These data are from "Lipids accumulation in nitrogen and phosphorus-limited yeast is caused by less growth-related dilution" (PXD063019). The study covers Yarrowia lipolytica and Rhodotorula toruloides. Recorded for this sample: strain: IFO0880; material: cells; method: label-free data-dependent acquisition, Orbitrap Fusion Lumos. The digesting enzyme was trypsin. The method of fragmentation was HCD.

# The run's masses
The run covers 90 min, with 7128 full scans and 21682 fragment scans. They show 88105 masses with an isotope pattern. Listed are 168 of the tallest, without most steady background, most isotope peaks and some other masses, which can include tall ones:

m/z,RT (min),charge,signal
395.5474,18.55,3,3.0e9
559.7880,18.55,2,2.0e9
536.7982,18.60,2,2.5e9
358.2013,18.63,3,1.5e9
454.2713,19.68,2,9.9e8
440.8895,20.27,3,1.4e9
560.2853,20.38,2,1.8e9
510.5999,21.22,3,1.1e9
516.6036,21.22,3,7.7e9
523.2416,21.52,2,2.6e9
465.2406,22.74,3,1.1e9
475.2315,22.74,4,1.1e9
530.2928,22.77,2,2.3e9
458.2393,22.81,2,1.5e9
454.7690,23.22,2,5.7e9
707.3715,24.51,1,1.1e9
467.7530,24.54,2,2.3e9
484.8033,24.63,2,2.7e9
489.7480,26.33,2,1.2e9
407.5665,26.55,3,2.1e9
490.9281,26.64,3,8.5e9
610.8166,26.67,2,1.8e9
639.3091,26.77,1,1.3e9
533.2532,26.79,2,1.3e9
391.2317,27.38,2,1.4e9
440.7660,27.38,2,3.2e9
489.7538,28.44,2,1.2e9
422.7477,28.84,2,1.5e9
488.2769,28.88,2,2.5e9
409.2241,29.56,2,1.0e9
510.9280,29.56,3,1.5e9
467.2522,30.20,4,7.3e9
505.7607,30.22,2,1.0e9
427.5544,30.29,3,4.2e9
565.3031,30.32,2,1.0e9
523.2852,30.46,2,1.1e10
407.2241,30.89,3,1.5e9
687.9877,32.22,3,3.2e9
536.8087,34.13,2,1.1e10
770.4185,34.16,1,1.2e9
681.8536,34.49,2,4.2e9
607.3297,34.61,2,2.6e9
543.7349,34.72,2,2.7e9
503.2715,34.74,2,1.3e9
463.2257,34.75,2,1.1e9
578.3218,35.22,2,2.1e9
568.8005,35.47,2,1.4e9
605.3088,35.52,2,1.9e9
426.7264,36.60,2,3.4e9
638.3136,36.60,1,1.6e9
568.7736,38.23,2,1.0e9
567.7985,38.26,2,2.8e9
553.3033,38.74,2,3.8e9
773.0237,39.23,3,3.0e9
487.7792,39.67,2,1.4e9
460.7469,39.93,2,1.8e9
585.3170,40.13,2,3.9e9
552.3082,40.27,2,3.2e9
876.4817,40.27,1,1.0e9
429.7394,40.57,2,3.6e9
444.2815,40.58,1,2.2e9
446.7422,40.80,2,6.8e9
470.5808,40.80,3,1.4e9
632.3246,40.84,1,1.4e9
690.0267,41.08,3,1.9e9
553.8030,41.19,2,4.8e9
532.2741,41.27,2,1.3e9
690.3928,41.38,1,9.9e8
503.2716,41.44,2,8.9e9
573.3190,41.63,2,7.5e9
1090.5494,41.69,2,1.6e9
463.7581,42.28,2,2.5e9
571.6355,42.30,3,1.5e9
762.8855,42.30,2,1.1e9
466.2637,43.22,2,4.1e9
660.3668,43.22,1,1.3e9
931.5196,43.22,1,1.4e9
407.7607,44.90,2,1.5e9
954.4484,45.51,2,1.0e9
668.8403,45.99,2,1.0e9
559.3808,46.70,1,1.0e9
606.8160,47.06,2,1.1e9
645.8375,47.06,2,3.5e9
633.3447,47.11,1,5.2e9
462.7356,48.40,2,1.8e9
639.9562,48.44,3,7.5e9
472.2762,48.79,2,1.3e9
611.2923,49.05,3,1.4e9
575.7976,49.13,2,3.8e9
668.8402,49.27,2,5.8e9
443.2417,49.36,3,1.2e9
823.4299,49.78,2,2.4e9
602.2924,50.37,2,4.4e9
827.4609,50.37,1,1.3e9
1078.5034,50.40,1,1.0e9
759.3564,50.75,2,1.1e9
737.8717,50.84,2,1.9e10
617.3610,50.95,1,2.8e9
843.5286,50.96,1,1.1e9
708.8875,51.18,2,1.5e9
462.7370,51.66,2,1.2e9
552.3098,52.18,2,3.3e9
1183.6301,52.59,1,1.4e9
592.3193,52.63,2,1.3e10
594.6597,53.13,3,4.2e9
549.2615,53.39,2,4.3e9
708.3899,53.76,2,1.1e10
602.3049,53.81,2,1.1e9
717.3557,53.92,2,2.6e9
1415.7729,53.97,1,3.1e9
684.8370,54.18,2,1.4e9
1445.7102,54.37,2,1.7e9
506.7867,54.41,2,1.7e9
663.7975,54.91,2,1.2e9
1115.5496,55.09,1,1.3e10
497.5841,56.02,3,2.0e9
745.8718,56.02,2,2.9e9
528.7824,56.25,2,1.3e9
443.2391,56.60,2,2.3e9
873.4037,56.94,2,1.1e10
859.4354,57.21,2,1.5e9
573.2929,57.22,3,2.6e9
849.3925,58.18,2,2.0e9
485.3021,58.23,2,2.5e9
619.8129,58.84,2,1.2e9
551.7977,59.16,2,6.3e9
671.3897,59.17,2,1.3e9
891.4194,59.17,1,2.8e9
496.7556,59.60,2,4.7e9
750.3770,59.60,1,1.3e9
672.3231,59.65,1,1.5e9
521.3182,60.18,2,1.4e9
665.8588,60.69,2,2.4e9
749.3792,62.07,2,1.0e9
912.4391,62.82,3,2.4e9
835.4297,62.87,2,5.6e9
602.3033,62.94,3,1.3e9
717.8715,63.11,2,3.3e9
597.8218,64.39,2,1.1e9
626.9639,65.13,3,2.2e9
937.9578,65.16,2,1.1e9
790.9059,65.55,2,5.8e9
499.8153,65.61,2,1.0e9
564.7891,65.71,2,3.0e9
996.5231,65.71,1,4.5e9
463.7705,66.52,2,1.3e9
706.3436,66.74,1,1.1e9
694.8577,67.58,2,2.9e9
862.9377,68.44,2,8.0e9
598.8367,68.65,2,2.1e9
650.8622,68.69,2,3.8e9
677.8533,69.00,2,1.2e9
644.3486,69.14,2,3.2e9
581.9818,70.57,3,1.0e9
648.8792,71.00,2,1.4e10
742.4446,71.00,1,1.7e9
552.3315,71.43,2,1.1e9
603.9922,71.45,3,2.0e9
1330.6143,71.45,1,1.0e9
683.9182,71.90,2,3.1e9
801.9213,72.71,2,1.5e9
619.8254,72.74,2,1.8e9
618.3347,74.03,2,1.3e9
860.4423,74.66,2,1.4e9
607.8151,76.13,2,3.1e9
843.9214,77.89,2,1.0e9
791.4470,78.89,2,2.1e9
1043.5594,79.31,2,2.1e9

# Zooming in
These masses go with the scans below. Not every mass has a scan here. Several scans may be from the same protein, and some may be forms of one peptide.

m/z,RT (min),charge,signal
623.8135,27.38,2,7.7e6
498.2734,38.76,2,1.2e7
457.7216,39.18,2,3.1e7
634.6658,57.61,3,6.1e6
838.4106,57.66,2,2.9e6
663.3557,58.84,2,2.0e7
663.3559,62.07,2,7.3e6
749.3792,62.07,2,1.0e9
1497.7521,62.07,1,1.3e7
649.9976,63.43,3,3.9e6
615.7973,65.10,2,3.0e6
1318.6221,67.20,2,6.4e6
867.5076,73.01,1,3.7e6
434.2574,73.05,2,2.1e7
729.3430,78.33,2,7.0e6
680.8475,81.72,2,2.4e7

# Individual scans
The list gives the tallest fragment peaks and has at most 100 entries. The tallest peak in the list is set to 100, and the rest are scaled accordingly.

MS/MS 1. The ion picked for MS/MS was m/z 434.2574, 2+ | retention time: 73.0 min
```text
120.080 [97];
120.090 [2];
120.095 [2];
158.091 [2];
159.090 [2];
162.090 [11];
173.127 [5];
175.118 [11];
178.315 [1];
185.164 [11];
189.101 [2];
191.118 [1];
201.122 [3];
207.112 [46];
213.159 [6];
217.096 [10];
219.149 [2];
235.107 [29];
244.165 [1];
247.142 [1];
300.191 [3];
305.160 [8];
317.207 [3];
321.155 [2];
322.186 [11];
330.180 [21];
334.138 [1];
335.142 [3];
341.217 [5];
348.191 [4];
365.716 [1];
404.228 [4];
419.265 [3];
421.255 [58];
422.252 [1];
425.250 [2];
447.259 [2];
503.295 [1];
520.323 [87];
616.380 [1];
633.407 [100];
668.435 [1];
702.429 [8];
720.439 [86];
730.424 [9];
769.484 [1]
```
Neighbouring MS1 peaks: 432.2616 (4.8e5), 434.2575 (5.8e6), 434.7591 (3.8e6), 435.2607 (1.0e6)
Peptide matches:
1. FSLVVFR (99%)
Peak annotations: 175.118 y_1 +R | 322.186 y_2 +F | 421.255 y_3 +V | 520.323 y_4 +V | 633.407 y_5 +L | 317.207 y_5(2+) | 720.439 y_6 +S | 235.107 b_2 +FS | 348.191 b_3 +L | 447.259 b_4 +V | 158.091 y_1-NH3 | 305.160 y_2-NH3 | 404.228 y_3-NH3 | 503.295 y_4-NH3 | 616.380 y_5-NH3 | 702.429 y_6-H2O | 217.096 b_2-H2O | 330.180 b_3-H2O | 207.112 a_2 | 419.265 a_4 | 425.250 precursor-H2O(2+) | 173.127 SL-CO internal | 185.164 LV-CO internal | 201.122 SL internal | 213.159 LV internal | 219.149 VF-CO internal | 247.142 VF internal | 300.191 SLV internal | 120.080 imm. F

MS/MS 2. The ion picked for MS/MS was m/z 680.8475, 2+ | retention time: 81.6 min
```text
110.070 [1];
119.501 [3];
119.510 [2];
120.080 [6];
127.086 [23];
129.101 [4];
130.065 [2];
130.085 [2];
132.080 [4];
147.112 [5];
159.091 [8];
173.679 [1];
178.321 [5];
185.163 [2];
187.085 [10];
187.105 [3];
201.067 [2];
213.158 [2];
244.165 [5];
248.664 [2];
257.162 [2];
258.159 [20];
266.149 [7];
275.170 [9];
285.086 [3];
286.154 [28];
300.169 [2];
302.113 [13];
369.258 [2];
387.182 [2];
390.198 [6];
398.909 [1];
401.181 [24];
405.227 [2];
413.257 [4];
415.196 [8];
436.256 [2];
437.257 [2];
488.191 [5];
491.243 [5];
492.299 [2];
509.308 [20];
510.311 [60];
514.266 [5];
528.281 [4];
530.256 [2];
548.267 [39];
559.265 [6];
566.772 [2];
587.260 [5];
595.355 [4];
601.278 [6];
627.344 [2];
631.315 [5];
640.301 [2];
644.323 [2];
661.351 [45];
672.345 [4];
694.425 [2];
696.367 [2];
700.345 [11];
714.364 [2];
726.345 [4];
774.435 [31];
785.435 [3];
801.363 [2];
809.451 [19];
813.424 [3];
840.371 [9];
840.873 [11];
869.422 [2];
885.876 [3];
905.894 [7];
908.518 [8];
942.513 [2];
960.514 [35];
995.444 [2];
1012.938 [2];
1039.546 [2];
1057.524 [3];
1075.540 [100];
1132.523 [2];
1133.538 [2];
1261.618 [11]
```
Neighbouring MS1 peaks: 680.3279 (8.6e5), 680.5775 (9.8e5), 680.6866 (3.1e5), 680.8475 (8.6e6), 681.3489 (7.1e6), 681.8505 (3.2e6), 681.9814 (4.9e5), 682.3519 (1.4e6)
Peptide matches:
1. VWDWLLGTDQK (99%)
Peak annotations: 147.112 y_1 +K | 275.170 y_2 +Q | 390.198 y_3 +D | 491.243 y_4 +T | 548.267 y_5 +G | 661.351 y_6 +L | 774.435 y_7 +L | 960.514 y_8 +W | 1075.540 y_9 +D | 1261.618 y_10 +W | 631.315 y_10(2+) | 286.154 b_2 +VW | 401.181 b_3 +D | 587.260 b_4 +W | 700.345 b_5 +L | 813.424 b_6 +L | 129.101 y_1-H2O | 130.085 y_1-NH3 | 257.162 y_2-H2O | 530.256 y_5-H2O | 644.323 y_6-NH3 | 1057.524 y_9-H2O | 258.159 a_2 | 559.265 a_4 | 672.345 a_5 | 785.435 a_6 | 300.169 WL internal | 302.113 WD internal | 413.257 WLL internal | 415.196 DWL internal | 488.191 WDW internal | 528.281 DWLL internal | 601.278 WDWL internal | 159.091 imm. W

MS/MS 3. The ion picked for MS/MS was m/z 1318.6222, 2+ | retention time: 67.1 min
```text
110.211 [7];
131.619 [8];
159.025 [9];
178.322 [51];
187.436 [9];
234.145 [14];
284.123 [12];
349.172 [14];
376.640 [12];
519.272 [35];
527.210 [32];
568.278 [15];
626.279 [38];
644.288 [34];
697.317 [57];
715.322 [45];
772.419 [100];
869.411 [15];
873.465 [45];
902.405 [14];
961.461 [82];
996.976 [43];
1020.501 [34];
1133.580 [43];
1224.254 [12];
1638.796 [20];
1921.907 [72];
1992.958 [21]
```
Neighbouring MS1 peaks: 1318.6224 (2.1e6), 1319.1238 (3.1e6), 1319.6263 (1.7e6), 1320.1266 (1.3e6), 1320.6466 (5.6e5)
Peptide matches:
1. EETAGGVAPGEGADYVIM[Oxidation]TPGVGLDSK (90%)
Peak annotations: 234.145 y_2 +SK | 349.172 y_3 +D | 519.272 y_5 +GL | 772.419 y_8 +PGV | 873.465 y_9 +T | 1020.501 y_10 +M[Oxidation] | 1133.580 y_11 +I | 1638.796 y_16 | 1921.907 y_19 +PGE | 961.461 y_19(2+) | 1992.958 y_20 +A | 996.976 y_20(2+) | 644.288 b_7 | 715.322 b_8 +A | 527.210 b_6-H2O | 626.279 b_7-H2O | 697.317 b_8-H2O | 284.123 PGE internal

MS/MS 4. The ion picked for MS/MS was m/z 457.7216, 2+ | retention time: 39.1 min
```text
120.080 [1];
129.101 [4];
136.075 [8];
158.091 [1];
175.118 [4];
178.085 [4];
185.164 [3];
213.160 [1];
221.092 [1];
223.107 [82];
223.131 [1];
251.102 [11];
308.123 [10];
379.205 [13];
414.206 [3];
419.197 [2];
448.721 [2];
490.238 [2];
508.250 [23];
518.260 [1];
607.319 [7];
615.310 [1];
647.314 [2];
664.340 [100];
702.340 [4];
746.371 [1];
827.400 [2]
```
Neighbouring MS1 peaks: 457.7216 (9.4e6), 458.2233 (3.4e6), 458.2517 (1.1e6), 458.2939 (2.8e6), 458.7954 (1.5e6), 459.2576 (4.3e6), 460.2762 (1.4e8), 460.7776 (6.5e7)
Peptide matches:
1. SYGVEGFR (99%)
Peak annotations: 175.118 y_1 +R | 379.205 y_3 +GF | 508.250 y_4 +E | 607.319 y_5 +V | 664.340 y_6 +G | 827.400 y_7 +Y | 414.206 y_7(2+) | 251.102 b_2 +SY | 308.123 b_3 +G | 158.091 y_1-NH3 | 490.238 y_4-H2O | 647.314 y_6-NH3 | 223.107 a_2 | 221.092 YG internal | 120.080 imm. F | 136.075 imm. Y

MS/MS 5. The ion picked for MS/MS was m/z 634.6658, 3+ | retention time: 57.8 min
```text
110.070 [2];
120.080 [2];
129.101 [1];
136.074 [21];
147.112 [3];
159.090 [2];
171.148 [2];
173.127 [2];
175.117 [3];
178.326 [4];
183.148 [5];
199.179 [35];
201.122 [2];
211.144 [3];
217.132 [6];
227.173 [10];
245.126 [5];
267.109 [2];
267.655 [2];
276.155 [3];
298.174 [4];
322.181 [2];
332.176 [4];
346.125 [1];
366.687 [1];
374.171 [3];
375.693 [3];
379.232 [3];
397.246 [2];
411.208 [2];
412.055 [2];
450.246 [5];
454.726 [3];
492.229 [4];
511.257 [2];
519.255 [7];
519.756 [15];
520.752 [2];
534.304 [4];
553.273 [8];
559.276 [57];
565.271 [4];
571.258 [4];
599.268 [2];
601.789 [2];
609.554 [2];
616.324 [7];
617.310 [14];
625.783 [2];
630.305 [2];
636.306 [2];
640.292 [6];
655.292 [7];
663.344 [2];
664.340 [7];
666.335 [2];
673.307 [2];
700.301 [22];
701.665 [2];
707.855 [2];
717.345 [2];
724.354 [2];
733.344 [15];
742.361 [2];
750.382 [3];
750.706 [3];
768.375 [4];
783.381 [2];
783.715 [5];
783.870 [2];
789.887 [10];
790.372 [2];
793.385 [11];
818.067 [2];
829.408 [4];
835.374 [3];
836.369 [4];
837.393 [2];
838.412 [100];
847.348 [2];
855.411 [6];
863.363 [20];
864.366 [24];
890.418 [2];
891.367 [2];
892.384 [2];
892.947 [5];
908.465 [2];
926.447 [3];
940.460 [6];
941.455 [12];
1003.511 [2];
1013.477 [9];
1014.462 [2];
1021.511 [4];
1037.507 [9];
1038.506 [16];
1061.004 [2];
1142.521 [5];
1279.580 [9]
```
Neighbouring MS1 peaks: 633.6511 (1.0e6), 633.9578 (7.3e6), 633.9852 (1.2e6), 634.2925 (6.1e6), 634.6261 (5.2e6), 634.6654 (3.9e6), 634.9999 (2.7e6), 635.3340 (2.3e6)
Peptide matches:
1. LIPLSVHESASLYSEEK (99%)
Peak annotations: 147.112 y_1 +K | 276.155 y_2 +E | 492.229 y_4 +SE | 655.292 y_5 +Y | 768.375 y_6 +L | 855.411 y_7 +S | 926.447 y_8 +A | 1013.477 y_9 +S | 1142.521 y_10 +E | 1279.580 y_11 +H | 640.292 y_11(2+) | 733.344 y_13(2+) +SV | 789.887 y_14(2+) +L | 838.412 y_15(2+) +P | 559.276 y_15(3+) | 227.173 b_2 +LI | 129.101 y_1-H2O | 837.393 y_7-H2O | 454.726 y_8-H2O(2+) | 829.408 y_15-H2O(2+) | 199.179 a_2 | 173.127 LS-CO internal | 183.148 IP-CO internal | 201.122 LS internal | 211.144 IP internal | 267.109 HE internal | 298.174 PLS internal | 346.125 SEE internal | 397.246 PLSV internal | 534.304 PLSVH internal | 663.344 PLSVHE internal | 110.070 imm. H | 136.074 imm. Y
Likely co-fragmented peptide: RQNGDEYPFEVDQFR, charge 3, m/z 633.96; its peaks: 175.117 y_1 | 450.246 y_3 | 565.271 y_4 | 571.258 b_5 | 664.340 y_5 | 700.301 b_6 | 793.385 y_6 | 863.363 b_7 | 1037.507 y_8

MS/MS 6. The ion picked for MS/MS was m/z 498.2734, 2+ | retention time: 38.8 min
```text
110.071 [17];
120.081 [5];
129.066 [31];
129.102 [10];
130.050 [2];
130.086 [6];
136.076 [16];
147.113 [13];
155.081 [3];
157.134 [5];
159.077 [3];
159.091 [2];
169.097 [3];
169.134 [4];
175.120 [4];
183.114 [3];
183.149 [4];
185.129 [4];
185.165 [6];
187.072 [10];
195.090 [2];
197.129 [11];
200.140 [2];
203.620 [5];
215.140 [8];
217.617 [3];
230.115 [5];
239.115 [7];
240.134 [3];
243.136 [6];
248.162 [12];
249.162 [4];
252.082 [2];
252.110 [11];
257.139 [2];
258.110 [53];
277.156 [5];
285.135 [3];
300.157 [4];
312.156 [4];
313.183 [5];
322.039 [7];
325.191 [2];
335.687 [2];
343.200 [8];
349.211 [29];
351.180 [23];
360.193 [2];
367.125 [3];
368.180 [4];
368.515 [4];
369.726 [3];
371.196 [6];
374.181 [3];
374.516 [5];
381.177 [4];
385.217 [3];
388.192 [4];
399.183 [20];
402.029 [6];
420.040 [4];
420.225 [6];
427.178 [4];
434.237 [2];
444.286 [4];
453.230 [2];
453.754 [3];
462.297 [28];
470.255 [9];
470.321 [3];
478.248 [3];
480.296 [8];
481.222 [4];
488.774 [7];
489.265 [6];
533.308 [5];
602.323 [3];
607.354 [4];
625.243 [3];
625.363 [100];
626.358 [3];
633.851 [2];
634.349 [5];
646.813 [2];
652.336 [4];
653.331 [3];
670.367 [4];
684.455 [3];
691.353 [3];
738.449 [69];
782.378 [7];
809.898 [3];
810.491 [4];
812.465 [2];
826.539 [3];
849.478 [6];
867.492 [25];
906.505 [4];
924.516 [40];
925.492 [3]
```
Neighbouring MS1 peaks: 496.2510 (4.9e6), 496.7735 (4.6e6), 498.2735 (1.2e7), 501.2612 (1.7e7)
Peptide matches:
1. AGEIYLTTK (99%)
Peak annotations: 147.113 y_1 +K | 248.162 y_2 +T | 349.211 y_3 +T | 462.297 y_4 +L | 625.363 y_5 +Y | 313.183 y_5(2+) | 738.449 y_6 +I | 369.726 y_6(2+) | 867.492 y_7 +E | 434.237 y_7(2+) | 924.516 y_8 +G | 129.066 b_2 +AG | 258.110 b_3 +E | 371.196 b_4 +I | 129.102 y_1-H2O | 130.086 y_1-NH3 | 444.286 y_4-H2O | 607.354 y_5-H2O | 849.478 y_7-H2O | 906.505 y_8-H2O | 453.754 y_8-H2O(2+) | 230.115 a_3 | 343.200 a_4 | 489.265 precursor-H2O(2+) | 159.077 GE-CO internal | 187.072 GE internal | 197.129 LT-H2O internal | 215.140 LT internal | 243.136 EI internal | 249.162 IY-CO internal | 277.156 IY internal | 300.157 GEI internal | 136.076 imm. Y

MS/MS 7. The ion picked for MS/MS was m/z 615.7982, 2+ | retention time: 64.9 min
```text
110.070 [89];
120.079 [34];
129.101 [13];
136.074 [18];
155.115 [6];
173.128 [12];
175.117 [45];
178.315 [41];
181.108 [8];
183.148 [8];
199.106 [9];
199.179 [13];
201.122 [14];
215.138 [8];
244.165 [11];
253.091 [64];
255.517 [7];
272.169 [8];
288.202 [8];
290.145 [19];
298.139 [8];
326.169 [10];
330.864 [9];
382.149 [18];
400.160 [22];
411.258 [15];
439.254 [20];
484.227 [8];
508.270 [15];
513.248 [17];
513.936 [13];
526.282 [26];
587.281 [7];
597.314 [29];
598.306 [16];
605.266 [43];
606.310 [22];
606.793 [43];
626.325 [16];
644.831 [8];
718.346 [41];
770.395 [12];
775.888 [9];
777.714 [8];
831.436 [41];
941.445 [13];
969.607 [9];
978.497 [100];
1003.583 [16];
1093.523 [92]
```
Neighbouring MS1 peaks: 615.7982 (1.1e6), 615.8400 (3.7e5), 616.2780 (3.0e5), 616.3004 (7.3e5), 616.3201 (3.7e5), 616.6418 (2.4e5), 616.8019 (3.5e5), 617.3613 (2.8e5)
Peptide matches:
1. HDFLIWEDR (99%)
Peak annotations: 175.117 y_1 +R | 290.145 y_2 +D | 605.266 y_4 +WE | 718.346 y_5 +I | 831.436 y_6 +L | 978.497 y_7 +F | 1093.523 y_8 +D | 253.091 b_2 +HD | 400.160 b_3 +F | 626.325 b_5 +LI | 941.445 b_7 +WE | 382.149 b_3-H2O | 606.793 precursor-H2O(2+) | 110.070 imm. H | 120.079 imm. F

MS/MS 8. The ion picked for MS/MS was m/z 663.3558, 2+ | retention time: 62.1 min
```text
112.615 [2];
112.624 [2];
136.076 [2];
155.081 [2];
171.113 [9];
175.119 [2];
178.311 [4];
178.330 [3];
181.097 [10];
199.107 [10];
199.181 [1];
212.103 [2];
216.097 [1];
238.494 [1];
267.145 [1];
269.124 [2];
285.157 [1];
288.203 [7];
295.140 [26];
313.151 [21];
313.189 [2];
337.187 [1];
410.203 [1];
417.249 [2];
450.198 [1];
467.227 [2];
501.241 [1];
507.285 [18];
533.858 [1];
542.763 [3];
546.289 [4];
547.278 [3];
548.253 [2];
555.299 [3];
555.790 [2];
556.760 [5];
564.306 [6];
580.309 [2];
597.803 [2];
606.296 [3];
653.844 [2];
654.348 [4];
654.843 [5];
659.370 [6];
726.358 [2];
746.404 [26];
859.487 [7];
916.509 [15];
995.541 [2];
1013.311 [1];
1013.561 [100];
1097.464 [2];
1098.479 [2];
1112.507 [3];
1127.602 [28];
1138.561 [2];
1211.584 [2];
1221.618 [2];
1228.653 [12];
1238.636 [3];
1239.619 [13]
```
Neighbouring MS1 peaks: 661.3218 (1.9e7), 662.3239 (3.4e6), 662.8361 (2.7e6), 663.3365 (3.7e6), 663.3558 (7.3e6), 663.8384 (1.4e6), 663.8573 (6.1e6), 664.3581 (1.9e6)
Peptide matches:
1. PTNPGISLEELR (99%)
Peak annotations: 175.119 y_1 +R | 288.203 y_2 +L | 417.249 y_3 +E | 546.289 y_4 +E | 659.370 y_5 +L | 746.404 y_6 +S | 859.487 y_7 +I | 916.509 y_8 +G | 1013.561 y_9 +P | 507.285 y_9(2+) | 1127.602 y_10 +N | 564.306 y_10(2+) | 1228.653 y_11 +T | 199.107 b_2 +PT | 313.151 b_3 +N | 410.203 b_4 +P | 467.227 b_5 +G | 580.309 b_6 +I | 555.299 y_10-H2O(2+) | 555.790 y_10-NH3(2+) | 181.097 b_2-H2O | 295.140 b_3-H2O | 450.198 b_5-NH3 | 171.113 a_2 | 285.157 a_3 | 654.348 precursor-H2O(2+) | 654.843 precursor-NH3(2+) | 155.081 PG internal | 212.103 NP internal | 216.097 TN internal | 269.124 NPG internal

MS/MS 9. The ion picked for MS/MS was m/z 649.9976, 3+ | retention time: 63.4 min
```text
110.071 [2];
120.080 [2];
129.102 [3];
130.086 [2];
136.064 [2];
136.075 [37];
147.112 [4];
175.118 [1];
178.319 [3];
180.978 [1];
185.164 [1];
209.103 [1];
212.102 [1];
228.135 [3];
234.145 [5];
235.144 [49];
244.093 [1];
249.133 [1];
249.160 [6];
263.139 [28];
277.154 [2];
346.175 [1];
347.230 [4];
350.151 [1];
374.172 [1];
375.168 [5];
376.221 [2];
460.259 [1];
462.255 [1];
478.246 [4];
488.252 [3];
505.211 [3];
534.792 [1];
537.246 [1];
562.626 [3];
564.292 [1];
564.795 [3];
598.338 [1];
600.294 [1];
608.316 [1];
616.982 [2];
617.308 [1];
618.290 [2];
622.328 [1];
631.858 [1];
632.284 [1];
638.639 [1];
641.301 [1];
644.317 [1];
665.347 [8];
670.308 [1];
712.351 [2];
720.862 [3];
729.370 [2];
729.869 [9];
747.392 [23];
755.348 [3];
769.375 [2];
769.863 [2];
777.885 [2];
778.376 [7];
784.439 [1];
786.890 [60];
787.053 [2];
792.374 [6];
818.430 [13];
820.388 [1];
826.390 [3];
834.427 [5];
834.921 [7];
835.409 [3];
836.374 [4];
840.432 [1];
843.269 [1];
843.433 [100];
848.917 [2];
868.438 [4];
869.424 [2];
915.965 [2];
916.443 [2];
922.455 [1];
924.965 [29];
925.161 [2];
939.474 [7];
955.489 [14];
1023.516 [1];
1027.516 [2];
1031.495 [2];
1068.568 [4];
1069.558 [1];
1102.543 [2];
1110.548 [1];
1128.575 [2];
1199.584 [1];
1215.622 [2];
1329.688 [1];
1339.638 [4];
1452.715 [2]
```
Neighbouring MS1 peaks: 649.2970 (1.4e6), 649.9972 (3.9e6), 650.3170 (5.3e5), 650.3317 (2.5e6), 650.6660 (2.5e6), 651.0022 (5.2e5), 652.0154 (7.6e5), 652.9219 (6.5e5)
Peptide matches:
1. VYINENFLHAPSTDLSK (99%)
Peak annotations: 147.112 y_1 +K | 234.145 y_2 +S | 347.230 y_3 +L | 462.255 y_4 +D | 747.392 y_7 +PST | 818.430 y_8 +A | 955.489 y_9 +H | 478.246 y_9(2+) | 1068.568 y_10 +L | 534.792 y_10(2+) | 1215.622 y_11 +F | 608.316 y_11(2+) | 1329.688 y_12 +N | 665.347 y_12(2+) | 729.869 y_13(2+) +E | 786.890 y_14(2+) +N | 843.433 y_15(2+) +I | 562.626 y_15(3+) | 924.965 y_16(2+) +Y | 616.982 y_16(3+) | 263.139 b_2 +VY | 376.221 b_3 +I | 129.102 y_1-H2O | 130.086 y_1-NH3 | 729.370 y_7-H2O | 720.862 y_13-H2O(2+) | 777.885 y_14-H2O(2+) | 778.376 y_14-NH3(2+) | 834.427 y_15-H2O(2+) | 834.921 y_15-NH3(2+) | 915.965 y_16-H2O(2+) | 916.443 y_16-NH3(2+) | 792.374 b_14-H2O(2+) | 848.917 b_15-H2O(2+) | 235.144 a_2 | 644.317 precursor-NH3(3+) | 209.103 HA internal | 228.135 IN internal | 244.093 NE internal | 249.160 YI-CO internal | 277.154 YI internal | 110.071 imm. H | 120.080 imm. F | 136.075 imm. Y

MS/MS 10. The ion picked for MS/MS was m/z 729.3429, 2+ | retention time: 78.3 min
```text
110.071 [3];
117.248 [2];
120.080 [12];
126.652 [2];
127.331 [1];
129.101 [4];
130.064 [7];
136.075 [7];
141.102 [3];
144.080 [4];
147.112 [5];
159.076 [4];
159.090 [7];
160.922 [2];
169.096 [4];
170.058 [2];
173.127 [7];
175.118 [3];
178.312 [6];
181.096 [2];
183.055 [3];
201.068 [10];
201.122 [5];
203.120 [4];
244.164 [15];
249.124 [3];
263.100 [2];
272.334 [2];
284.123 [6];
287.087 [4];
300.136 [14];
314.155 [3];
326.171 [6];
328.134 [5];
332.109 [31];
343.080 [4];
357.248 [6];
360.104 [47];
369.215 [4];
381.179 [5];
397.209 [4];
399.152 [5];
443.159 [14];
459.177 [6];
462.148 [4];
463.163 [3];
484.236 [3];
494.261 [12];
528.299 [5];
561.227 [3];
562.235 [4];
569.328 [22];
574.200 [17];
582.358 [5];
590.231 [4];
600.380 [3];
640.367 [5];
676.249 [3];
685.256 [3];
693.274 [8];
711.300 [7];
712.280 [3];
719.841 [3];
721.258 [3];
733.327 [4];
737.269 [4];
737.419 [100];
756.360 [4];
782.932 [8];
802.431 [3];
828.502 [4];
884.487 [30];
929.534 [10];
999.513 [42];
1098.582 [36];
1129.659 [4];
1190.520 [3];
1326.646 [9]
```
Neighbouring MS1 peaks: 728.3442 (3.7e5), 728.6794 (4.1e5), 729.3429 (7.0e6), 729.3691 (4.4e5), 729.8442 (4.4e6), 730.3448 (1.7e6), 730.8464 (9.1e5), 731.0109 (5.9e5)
Peptide matches:
1. MC[Nethylmaleimide]VDFPAPDLPK (99%)
Peak annotations: 147.112 y_1 +K | 244.164 y_2 +P | 357.248 y_3 +L | 569.328 y_5 +PD | 640.367 y_6 +A | 737.419 y_7 +P | 369.215 y_7(2+) | 884.487 y_8 +F | 999.513 y_9 +D | 1098.582 y_10 +V | 1326.646 y_11 +C[Nethylmaleimide] | 360.104 b_2 +MC[Nethylmaleimide] | 459.177 b_3 +V | 574.200 b_4 +D | 721.258 b_5 +F | 129.101 y_1-H2O | 332.109 a_2 | 693.274 a_5 | 141.102 PA-CO internal | 169.096 PA internal | 284.123 APD internal | 300.136 C[Nethylmaleimide]V-CO internal | 326.171 PDL internal | 328.134 C[Nethylmaleimide]V internal | 381.179 PAPD internal | 397.209 APDL internal | 443.159 C[Nethylmaleimide]VD internal | 494.261 PAPDL internal | 590.231 C[Nethylmaleimide]VDF internal | 120.080 imm. F

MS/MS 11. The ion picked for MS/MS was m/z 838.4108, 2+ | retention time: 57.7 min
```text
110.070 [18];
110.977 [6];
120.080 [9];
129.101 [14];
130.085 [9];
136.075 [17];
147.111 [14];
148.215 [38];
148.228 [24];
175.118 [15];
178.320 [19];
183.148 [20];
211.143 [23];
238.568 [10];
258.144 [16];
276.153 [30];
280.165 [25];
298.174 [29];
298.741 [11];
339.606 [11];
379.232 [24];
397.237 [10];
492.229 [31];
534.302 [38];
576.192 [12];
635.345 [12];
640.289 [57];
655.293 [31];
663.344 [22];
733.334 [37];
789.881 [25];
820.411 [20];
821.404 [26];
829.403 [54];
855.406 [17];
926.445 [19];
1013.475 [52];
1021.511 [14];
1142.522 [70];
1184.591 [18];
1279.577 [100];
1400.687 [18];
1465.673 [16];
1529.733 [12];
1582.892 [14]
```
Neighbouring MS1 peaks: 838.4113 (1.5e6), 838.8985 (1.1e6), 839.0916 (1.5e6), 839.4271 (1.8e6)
Against scan 5, this peptide measures about 226.17 Da lighter. Recurring here: scan 5's y_7, y_8, y_9, y_10, y_11, y_11(2+), y_13(2+) and y_14(2+).
Peptide matches:
1. PLSVHESASLYSEEK (99%)
Peak annotations: 147.111 y_1 +K | 276.153 y_2 +E | 492.229 y_4 +SE | 655.293 y_5 +Y | 855.406 y_7 +SL | 926.445 y_8 +A | 1013.475 y_9 +S | 1142.522 y_10 +E | 1279.577 y_11 +H | 640.289 y_11(2+) | 1465.673 y_13 +SV | 733.334 y_13(2+) | 789.881 y_14(2+) +L | 211.143 b_2 +PL | 298.174 b_3 +S | 397.237 b_4 +V | 534.302 b_5 +H | 663.344 b_6 +E | 821.404 b_8 +SA | 1021.511 b_10 +SL | 1184.591 b_11 +Y | 1400.687 b_13 +SE | 1529.733 b_14 +E | 129.101 y_1-H2O | 130.085 y_1-NH3 | 258.144 y_2-H2O | 280.165 b_3-H2O | 379.232 b_4-H2O | 183.148 a_2 | 635.345 a_6 | 829.403 precursor-H2O(2+) | 110.070 imm. H | 136.075 imm. Y

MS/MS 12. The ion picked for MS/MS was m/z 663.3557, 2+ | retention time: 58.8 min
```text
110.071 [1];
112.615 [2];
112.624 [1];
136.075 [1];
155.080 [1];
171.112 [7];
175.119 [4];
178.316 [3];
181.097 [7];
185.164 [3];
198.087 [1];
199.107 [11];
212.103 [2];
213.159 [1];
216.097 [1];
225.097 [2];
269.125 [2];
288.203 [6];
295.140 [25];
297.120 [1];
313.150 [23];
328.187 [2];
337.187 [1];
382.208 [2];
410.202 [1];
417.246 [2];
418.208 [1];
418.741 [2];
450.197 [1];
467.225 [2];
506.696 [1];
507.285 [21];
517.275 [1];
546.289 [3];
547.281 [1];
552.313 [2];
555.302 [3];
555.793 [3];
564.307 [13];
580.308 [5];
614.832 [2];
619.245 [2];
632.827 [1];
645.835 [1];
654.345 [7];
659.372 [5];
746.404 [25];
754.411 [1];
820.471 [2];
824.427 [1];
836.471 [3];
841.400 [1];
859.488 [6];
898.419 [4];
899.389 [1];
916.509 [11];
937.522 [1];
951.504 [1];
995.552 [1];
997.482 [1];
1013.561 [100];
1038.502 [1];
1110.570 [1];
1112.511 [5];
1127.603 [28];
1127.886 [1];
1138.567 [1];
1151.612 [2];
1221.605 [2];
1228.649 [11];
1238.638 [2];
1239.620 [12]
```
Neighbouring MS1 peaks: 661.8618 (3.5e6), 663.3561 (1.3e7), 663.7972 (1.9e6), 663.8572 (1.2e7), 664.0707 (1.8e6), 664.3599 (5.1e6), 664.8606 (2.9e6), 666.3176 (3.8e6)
The same precursor as scan 8, but 3 min earlier. Shared peaks include that scan's y_6, y_7, y_8, y_9, y_9(2+), y_10, y_10(2+) and y_11.
Peptide matches:
1. PTNPGISLEELR (99%)
Peak annotations: 175.119 y_1 +R | 288.203 y_2 +L | 417.246 y_3 +E | 546.289 y_4 +E | 659.372 y_5 +L | 746.404 y_6 +S | 859.488 y_7 +I | 916.509 y_8 +G | 1013.561 y_9 +P | 507.285 y_9(2+) | 1127.603 y_10 +N | 564.307 y_10(2+) | 1228.649 y_11 +T | 614.832 y_11(2+) | 199.107 b_2 +PT | 313.150 b_3 +N | 410.202 b_4 +P | 467.225 b_5 +G | 580.308 b_6 +I | 1038.502 b_10 | 995.552 y_9-H2O | 1110.570 y_10-NH3 | 555.302 y_10-H2O(2+) | 555.793 y_10-NH3(2+) | 181.097 b_2-H2O | 295.140 b_3-H2O | 450.197 b_5-NH3 | 171.112 a_2 | 382.208 a_4 | 552.313 a_6 | 654.345 precursor-H2O(2+) | 155.080 PG internal | 198.087 TN-H2O internal | 212.103 NP internal | 216.097 TN internal | 269.125 NPG internal

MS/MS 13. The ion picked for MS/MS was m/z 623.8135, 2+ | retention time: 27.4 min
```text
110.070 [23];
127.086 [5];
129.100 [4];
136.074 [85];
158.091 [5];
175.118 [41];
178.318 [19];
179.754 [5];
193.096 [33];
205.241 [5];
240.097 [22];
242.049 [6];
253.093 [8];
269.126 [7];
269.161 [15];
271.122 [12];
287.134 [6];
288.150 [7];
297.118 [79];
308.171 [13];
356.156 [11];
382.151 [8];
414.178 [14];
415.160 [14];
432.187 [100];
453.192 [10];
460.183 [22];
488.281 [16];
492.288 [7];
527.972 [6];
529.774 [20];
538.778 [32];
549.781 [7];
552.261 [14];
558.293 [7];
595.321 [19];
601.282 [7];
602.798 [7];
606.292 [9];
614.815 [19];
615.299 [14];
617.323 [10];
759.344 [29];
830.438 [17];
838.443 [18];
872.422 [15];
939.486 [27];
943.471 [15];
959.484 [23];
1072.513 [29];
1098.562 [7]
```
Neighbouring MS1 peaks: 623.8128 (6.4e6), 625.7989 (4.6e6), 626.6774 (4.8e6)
Peptide matches:
1. MRENVELAER (99%)
Peak annotations: 175.118 y_1 +R | 488.281 y_4 +LAE | 617.323 y_5 +E | 830.438 y_7 +NV | 959.484 y_8 +E | 558.293 y_9(2+) +R | 288.150 b_2 +MR | 759.344 b_6 | 872.422 b_7 +L | 943.471 b_8 +A | 1072.513 b_9 +E | 158.091 y_1-NH3 | 287.134 y_2-NH3 | 1098.562 y_9-NH3 | 549.781 y_9-NH3(2+) | 271.122 b_2-NH3 | 614.815 precursor-H2O(2+) | 615.299 precursor-NH3(2+)

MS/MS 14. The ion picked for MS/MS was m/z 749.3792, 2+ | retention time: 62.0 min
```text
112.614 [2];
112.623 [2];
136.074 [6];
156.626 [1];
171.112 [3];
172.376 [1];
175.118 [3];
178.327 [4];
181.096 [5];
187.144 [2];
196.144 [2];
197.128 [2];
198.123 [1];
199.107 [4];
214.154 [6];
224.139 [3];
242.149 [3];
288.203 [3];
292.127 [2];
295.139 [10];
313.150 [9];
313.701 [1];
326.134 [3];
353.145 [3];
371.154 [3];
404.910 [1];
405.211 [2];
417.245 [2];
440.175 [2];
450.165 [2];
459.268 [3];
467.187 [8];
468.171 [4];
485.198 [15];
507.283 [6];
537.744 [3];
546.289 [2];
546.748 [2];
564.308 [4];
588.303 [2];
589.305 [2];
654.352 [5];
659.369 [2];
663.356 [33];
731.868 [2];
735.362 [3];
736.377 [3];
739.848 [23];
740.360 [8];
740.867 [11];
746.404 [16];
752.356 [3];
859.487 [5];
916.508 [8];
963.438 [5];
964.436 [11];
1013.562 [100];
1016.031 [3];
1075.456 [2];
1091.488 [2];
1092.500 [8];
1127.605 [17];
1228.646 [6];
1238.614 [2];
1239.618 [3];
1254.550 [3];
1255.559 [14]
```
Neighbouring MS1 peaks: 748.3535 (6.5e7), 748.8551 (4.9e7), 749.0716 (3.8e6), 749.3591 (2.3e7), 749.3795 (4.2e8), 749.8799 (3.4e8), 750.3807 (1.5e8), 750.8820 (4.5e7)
Compared with scan 8, the neutral mass is about 172.05 Da heavier. The two peak together, so the shorter may have broken off the longer in the ion source. Shared peaks include that scan's y_6, y_7, y_8, y_9, y_9(2+), y_10, y_10(2+) and y_11. Shifted by that mass: that scan's b_2 to 371.154 (b_4 here), b_3 to 485.198 (b_5 here), b_6 to 752.356 (b_8 here).
Peptide matches:
1. GDPTNPGISLEELR (99%)
Peak annotations: 175.118 y_1 +R | 288.203 y_2 +L | 417.245 y_3 +E | 546.289 y_4 +E | 659.369 y_5 +L | 746.404 y_6 +S | 859.487 y_7 +I | 916.508 y_8 +G | 1013.562 y_9 +P | 507.283 y_9(2+) | 1127.605 y_10 +N | 564.308 y_10(2+) | 1228.646 y_11 +T | 663.356 y_12(2+) +P | 371.154 b_4 | 485.198 b_5 +N | 752.356 b_8 +PGI | 654.352 y_12-H2O(2+) | 353.145 b_4-H2O | 467.187 b_5-H2O | 468.171 b_5-NH3 | 740.867 precursor-NH3(2+) | 171.112 GI internal | 181.096 PT-H2O internal | 199.107 PT internal | 295.139 PTN-H2O internal | 313.150 PTN internal
Likely co-fragmented peptide: QLYQC[Nethylmaleimide]FEANVR, charge 2, m/z 748.35; its peaks: 242.149 b_2 | 405.211 b_3 | 459.268 y_4 | 963.438 y_7 | 1091.488 y_8 | 1254.550 y_9

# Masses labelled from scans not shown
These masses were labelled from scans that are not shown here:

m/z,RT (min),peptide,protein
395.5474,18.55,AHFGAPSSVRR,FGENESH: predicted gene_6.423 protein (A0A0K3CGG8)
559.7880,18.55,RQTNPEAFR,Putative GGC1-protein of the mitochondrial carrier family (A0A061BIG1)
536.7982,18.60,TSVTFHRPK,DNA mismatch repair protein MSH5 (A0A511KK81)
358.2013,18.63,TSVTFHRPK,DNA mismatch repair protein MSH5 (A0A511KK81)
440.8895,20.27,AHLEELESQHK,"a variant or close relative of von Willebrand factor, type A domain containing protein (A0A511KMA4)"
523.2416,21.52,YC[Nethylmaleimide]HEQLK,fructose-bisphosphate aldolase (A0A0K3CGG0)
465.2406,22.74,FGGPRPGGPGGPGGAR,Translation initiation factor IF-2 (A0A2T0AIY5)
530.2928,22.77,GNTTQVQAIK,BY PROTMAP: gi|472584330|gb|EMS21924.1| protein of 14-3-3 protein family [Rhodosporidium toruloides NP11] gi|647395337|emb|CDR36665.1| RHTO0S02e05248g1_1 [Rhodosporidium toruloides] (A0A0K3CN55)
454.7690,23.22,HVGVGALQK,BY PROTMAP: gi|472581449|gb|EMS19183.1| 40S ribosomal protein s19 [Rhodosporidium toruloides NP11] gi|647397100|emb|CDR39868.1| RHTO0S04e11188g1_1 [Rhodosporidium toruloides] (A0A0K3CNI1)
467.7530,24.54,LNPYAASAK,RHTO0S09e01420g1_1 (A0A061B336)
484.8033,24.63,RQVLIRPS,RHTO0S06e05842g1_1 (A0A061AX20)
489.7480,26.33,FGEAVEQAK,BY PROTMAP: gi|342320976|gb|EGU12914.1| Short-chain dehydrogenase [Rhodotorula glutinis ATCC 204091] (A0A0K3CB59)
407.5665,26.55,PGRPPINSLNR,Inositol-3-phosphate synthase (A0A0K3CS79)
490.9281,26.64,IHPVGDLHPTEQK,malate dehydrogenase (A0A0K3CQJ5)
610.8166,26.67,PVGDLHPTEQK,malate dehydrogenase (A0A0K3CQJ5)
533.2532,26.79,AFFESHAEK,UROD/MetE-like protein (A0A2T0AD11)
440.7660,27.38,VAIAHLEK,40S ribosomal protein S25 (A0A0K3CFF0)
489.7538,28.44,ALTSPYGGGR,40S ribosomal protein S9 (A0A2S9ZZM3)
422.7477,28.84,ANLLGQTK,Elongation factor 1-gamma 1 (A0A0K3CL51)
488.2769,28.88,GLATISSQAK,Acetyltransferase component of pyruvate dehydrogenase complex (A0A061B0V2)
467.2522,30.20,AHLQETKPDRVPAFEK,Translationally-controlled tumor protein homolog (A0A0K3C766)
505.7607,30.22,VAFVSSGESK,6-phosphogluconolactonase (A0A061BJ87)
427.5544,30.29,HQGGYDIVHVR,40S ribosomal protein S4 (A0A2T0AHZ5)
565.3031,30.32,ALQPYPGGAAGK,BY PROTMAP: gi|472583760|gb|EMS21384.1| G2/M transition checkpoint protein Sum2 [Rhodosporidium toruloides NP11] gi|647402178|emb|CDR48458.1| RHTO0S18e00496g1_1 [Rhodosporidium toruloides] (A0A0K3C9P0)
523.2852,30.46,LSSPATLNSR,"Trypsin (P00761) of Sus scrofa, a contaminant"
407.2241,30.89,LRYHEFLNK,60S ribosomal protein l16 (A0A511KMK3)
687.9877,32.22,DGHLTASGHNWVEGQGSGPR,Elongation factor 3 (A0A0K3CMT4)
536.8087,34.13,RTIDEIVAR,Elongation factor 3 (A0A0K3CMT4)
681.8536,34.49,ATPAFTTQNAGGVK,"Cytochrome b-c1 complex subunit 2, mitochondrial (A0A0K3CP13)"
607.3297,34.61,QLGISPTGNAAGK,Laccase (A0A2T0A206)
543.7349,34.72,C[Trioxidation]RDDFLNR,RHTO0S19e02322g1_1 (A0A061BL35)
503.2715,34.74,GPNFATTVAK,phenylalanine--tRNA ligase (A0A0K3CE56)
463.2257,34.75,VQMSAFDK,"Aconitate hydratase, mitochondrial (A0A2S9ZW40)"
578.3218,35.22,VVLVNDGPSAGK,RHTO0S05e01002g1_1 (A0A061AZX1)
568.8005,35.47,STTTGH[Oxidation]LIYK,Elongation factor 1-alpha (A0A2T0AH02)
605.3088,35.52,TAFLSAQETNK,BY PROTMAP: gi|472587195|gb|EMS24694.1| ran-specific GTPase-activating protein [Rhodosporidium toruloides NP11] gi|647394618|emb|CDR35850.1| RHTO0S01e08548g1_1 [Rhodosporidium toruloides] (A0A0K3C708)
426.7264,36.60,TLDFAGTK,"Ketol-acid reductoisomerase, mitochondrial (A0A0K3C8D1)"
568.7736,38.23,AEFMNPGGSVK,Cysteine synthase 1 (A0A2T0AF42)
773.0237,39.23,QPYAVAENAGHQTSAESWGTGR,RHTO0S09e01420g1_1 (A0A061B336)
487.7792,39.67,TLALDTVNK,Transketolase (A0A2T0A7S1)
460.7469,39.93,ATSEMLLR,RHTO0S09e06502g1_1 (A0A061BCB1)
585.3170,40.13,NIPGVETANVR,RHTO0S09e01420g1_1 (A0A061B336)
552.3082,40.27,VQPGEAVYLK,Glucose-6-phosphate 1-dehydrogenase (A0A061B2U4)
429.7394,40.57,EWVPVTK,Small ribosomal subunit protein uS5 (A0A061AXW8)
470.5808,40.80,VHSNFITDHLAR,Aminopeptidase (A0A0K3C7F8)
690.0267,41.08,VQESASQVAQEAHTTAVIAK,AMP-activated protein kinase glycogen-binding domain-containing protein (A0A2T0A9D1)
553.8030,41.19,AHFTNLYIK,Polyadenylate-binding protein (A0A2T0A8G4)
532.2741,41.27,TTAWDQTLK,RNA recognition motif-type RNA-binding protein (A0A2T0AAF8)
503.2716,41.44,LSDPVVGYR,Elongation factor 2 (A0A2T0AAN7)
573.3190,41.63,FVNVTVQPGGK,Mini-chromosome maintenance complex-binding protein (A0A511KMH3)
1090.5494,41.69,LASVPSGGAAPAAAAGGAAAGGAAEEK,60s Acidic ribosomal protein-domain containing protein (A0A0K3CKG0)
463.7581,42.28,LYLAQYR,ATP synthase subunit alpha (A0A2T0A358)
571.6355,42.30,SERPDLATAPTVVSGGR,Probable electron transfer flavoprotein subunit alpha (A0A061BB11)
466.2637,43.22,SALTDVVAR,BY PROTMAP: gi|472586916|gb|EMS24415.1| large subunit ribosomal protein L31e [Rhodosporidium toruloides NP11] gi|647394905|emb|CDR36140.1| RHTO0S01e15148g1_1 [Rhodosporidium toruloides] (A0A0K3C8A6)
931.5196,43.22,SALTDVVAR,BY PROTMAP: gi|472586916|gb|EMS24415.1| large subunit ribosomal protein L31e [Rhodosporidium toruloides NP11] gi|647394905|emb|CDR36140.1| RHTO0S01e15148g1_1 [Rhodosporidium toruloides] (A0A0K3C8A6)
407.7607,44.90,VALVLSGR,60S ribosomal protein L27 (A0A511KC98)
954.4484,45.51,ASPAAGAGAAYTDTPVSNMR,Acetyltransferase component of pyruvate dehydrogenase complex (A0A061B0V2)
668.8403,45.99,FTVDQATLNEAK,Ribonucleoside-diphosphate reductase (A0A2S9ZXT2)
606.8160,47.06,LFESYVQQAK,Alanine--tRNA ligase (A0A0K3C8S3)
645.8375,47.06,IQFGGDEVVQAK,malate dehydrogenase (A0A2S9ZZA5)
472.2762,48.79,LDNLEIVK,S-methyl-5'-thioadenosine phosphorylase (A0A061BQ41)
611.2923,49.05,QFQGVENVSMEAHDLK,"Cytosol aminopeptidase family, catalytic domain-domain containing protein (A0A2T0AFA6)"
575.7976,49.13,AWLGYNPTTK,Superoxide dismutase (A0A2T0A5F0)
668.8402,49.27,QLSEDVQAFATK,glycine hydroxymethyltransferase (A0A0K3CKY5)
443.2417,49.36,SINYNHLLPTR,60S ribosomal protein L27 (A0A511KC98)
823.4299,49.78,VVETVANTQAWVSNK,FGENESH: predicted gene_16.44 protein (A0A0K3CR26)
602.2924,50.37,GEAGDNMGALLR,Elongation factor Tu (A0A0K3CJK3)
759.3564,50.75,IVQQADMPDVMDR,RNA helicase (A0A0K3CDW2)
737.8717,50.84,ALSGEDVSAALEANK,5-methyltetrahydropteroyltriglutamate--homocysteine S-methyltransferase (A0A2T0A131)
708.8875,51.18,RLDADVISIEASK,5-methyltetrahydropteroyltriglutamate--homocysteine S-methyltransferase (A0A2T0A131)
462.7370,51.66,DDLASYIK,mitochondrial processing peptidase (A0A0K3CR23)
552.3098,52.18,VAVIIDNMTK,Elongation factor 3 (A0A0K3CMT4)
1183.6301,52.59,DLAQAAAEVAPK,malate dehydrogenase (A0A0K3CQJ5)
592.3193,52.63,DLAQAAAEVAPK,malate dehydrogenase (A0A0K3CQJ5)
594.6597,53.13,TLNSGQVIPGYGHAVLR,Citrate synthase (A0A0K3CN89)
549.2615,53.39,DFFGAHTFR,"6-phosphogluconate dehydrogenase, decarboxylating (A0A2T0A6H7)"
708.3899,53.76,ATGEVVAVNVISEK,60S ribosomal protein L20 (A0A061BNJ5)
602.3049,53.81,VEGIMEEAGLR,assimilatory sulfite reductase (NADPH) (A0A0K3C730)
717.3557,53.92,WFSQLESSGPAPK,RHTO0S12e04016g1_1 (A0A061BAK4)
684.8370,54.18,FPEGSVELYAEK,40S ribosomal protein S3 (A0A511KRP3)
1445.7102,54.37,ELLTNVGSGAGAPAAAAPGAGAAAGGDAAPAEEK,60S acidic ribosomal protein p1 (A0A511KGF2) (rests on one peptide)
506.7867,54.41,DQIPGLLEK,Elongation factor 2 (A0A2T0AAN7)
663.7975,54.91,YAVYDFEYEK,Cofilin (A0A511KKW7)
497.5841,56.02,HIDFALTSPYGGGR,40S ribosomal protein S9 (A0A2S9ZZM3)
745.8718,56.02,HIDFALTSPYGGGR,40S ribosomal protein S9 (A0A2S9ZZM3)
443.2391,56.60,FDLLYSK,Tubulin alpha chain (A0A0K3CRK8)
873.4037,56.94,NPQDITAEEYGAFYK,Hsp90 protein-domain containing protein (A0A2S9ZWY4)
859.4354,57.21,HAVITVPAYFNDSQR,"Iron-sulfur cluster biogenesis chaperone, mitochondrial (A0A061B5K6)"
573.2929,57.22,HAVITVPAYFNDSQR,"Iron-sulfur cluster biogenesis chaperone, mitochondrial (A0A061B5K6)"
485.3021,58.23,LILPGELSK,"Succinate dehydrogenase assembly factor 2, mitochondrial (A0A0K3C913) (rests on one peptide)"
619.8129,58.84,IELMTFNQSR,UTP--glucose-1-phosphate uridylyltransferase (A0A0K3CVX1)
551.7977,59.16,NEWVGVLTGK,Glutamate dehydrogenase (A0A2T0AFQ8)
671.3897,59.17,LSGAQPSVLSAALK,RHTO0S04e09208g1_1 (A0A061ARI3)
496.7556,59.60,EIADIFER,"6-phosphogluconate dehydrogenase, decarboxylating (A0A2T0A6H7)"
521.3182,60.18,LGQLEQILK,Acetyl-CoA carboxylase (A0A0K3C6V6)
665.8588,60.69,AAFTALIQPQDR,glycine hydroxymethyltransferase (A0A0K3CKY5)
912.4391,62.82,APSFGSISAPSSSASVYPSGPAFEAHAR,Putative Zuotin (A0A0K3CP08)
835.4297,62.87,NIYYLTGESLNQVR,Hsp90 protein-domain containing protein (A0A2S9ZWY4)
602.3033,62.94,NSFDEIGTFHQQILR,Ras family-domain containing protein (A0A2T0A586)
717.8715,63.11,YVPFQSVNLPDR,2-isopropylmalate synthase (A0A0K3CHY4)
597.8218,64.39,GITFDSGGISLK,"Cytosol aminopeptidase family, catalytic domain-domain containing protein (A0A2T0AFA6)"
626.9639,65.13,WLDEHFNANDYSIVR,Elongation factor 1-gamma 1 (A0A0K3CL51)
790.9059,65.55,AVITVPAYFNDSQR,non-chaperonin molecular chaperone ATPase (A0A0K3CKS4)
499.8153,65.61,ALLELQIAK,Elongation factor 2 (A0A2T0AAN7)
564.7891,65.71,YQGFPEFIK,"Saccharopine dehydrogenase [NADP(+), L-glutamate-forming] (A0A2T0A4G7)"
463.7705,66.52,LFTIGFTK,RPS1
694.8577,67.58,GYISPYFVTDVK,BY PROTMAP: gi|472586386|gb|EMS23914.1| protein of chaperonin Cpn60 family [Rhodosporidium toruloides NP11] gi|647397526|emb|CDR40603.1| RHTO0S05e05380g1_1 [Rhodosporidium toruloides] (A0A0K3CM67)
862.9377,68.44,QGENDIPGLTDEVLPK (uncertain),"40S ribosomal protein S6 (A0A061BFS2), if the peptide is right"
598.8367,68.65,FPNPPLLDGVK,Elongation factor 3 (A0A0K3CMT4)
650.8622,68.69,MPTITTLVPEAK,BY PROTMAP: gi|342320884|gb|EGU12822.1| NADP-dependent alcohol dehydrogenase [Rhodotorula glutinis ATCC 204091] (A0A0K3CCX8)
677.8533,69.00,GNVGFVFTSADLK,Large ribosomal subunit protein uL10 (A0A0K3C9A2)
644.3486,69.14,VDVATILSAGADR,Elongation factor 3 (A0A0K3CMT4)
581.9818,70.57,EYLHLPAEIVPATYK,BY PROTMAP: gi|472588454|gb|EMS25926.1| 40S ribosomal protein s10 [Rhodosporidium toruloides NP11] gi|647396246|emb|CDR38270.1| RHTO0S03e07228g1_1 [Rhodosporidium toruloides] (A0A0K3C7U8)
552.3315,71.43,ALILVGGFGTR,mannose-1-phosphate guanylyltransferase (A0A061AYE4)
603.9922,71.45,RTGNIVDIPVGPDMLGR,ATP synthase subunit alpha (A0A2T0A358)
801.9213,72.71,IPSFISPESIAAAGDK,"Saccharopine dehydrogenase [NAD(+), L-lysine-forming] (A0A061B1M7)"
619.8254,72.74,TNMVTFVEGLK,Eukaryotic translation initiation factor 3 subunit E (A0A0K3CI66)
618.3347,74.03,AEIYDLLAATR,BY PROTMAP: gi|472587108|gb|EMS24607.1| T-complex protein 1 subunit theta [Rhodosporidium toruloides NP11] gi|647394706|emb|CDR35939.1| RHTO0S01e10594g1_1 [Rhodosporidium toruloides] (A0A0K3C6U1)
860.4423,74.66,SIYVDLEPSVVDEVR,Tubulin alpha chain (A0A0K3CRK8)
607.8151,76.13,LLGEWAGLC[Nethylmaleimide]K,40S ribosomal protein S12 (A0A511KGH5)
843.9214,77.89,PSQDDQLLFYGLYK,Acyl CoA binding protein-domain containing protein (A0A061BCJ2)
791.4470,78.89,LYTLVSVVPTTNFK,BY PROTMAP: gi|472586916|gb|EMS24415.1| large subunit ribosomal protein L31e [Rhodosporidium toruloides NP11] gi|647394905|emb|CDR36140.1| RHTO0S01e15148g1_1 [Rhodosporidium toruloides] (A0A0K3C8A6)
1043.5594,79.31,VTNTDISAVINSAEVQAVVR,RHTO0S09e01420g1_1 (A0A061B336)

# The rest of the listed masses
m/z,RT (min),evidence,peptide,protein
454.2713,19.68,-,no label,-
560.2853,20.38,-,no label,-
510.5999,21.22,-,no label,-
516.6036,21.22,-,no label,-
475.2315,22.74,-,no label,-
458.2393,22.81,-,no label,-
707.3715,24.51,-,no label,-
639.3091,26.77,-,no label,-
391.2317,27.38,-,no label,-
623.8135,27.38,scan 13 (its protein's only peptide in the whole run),MRENVELAER,Modifier of rudimentary (Mod(R)) protein-domain containing protein (A0A0K3CCI7) (rests on one peptide)
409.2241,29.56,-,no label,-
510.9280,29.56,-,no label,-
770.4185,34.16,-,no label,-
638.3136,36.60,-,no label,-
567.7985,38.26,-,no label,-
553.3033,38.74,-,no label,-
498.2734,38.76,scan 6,AGEIYLTTK,RHTO0S06e04368g1_1 (A0A061B210)
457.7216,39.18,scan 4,SYGVEGFR,Pyridoxal phosphate-dependent transferase (A0A2S9ZZQ5)
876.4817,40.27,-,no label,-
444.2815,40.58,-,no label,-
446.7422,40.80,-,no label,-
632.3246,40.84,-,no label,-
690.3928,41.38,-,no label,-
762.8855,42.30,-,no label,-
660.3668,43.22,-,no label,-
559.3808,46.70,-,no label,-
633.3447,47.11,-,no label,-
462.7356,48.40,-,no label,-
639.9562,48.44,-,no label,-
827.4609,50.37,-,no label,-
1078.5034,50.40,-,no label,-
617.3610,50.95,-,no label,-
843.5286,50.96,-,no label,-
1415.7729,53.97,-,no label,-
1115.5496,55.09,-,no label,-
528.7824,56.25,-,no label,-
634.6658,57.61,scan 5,LIPLSVHESASLYSEEK,BRO domain-containing protein 1 (A0A0K3CJJ8)
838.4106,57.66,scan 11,PLSVHESASLYSEEK,BRO domain-containing protein 1 (A0A0K3CJJ8)
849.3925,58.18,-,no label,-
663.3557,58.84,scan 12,PTNPGISLEELR,RHTO0S06e04368g1_1 (A0A061B210)
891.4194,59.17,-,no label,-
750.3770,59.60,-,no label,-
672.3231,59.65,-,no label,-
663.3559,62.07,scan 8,PTNPGISLEELR,RHTO0S06e04368g1_1 (A0A061B210)
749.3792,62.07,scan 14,GDPTNPGISLEELR,RHTO0S06e04368g1_1 (A0A061B210)
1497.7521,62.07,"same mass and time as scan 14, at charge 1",GDPTNPGISLEELR,RHTO0S06e04368g1_1 (A0A061B210)
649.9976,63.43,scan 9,VYINENFLHAPSTDLSK,BRO domain-containing protein 1 (A0A0K3CJJ8)
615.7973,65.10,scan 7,HDFLIWEDR,Orotidine 5'-phosphate decarboxylase (A0A0K3C9F3)
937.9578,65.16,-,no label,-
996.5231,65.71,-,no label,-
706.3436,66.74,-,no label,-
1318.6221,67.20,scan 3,EETAGGVAPGEGADYVIM[Oxidation]TPGVGLDSK,Orotidine 5'-phosphate decarboxylase (A0A0K3C9F3)
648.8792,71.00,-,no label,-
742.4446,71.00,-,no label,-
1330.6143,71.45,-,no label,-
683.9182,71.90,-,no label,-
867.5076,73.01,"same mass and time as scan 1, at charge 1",FSLVVFR,Pyridoxal phosphate-dependent transferase (A0A2S9ZZQ5)
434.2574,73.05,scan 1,FSLVVFR,Pyridoxal phosphate-dependent transferase (A0A2S9ZZQ5)
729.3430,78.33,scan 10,MC[Nethylmaleimide]VDFPAPDLPK,RHTO0S06e04368g1_1 (A0A061B210)
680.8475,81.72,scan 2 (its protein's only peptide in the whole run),VWDWLLGTDQK,BY PROTMAP: gi|472583032|gb|EMS20694.1| C-4 methylsterol oxidase [Rhodosporidium toruloides NP11] gi|647396633|emb|CDR39072.1| RHTO0S04e00650g1_1 [Rhodosporidium toruloides] (A0A0K3CJL0) (rests on one peptide)

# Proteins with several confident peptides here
- Scans 1 and 4: 2 peptides of Pyridoxal phosphate-dependent transferase (AAT19DRAFT_10104, A0A2S9ZZQ5). These scans cover residues 424-431 and 463-469 of its 565 residues.
- Scans 3 and 7: 2 peptides of Orotidine 5'-phosphate decarboxylase (FGENESH: predicted gene_2.190, A0A0K3C9F3). These scans cover residues 86-94 and 191-217 of its 279 residues.
- Scans 5, 9 and 11: 3 peptides of BRO domain-containing protein 1 (FGENESH: predicted gene_11.201, A0A0K3CJJ8). These scans cover residues 150-166 and 376-392 of its 965 residues.
- Scans 6, 8, 10, 12 and 14: 4 peptides of RHTO0S06e04368g1_1 (RHTO0S_06e04368g, A0A061B210). These scans cover residues 72-80, 86-99 and 299-310 of its 312 residues.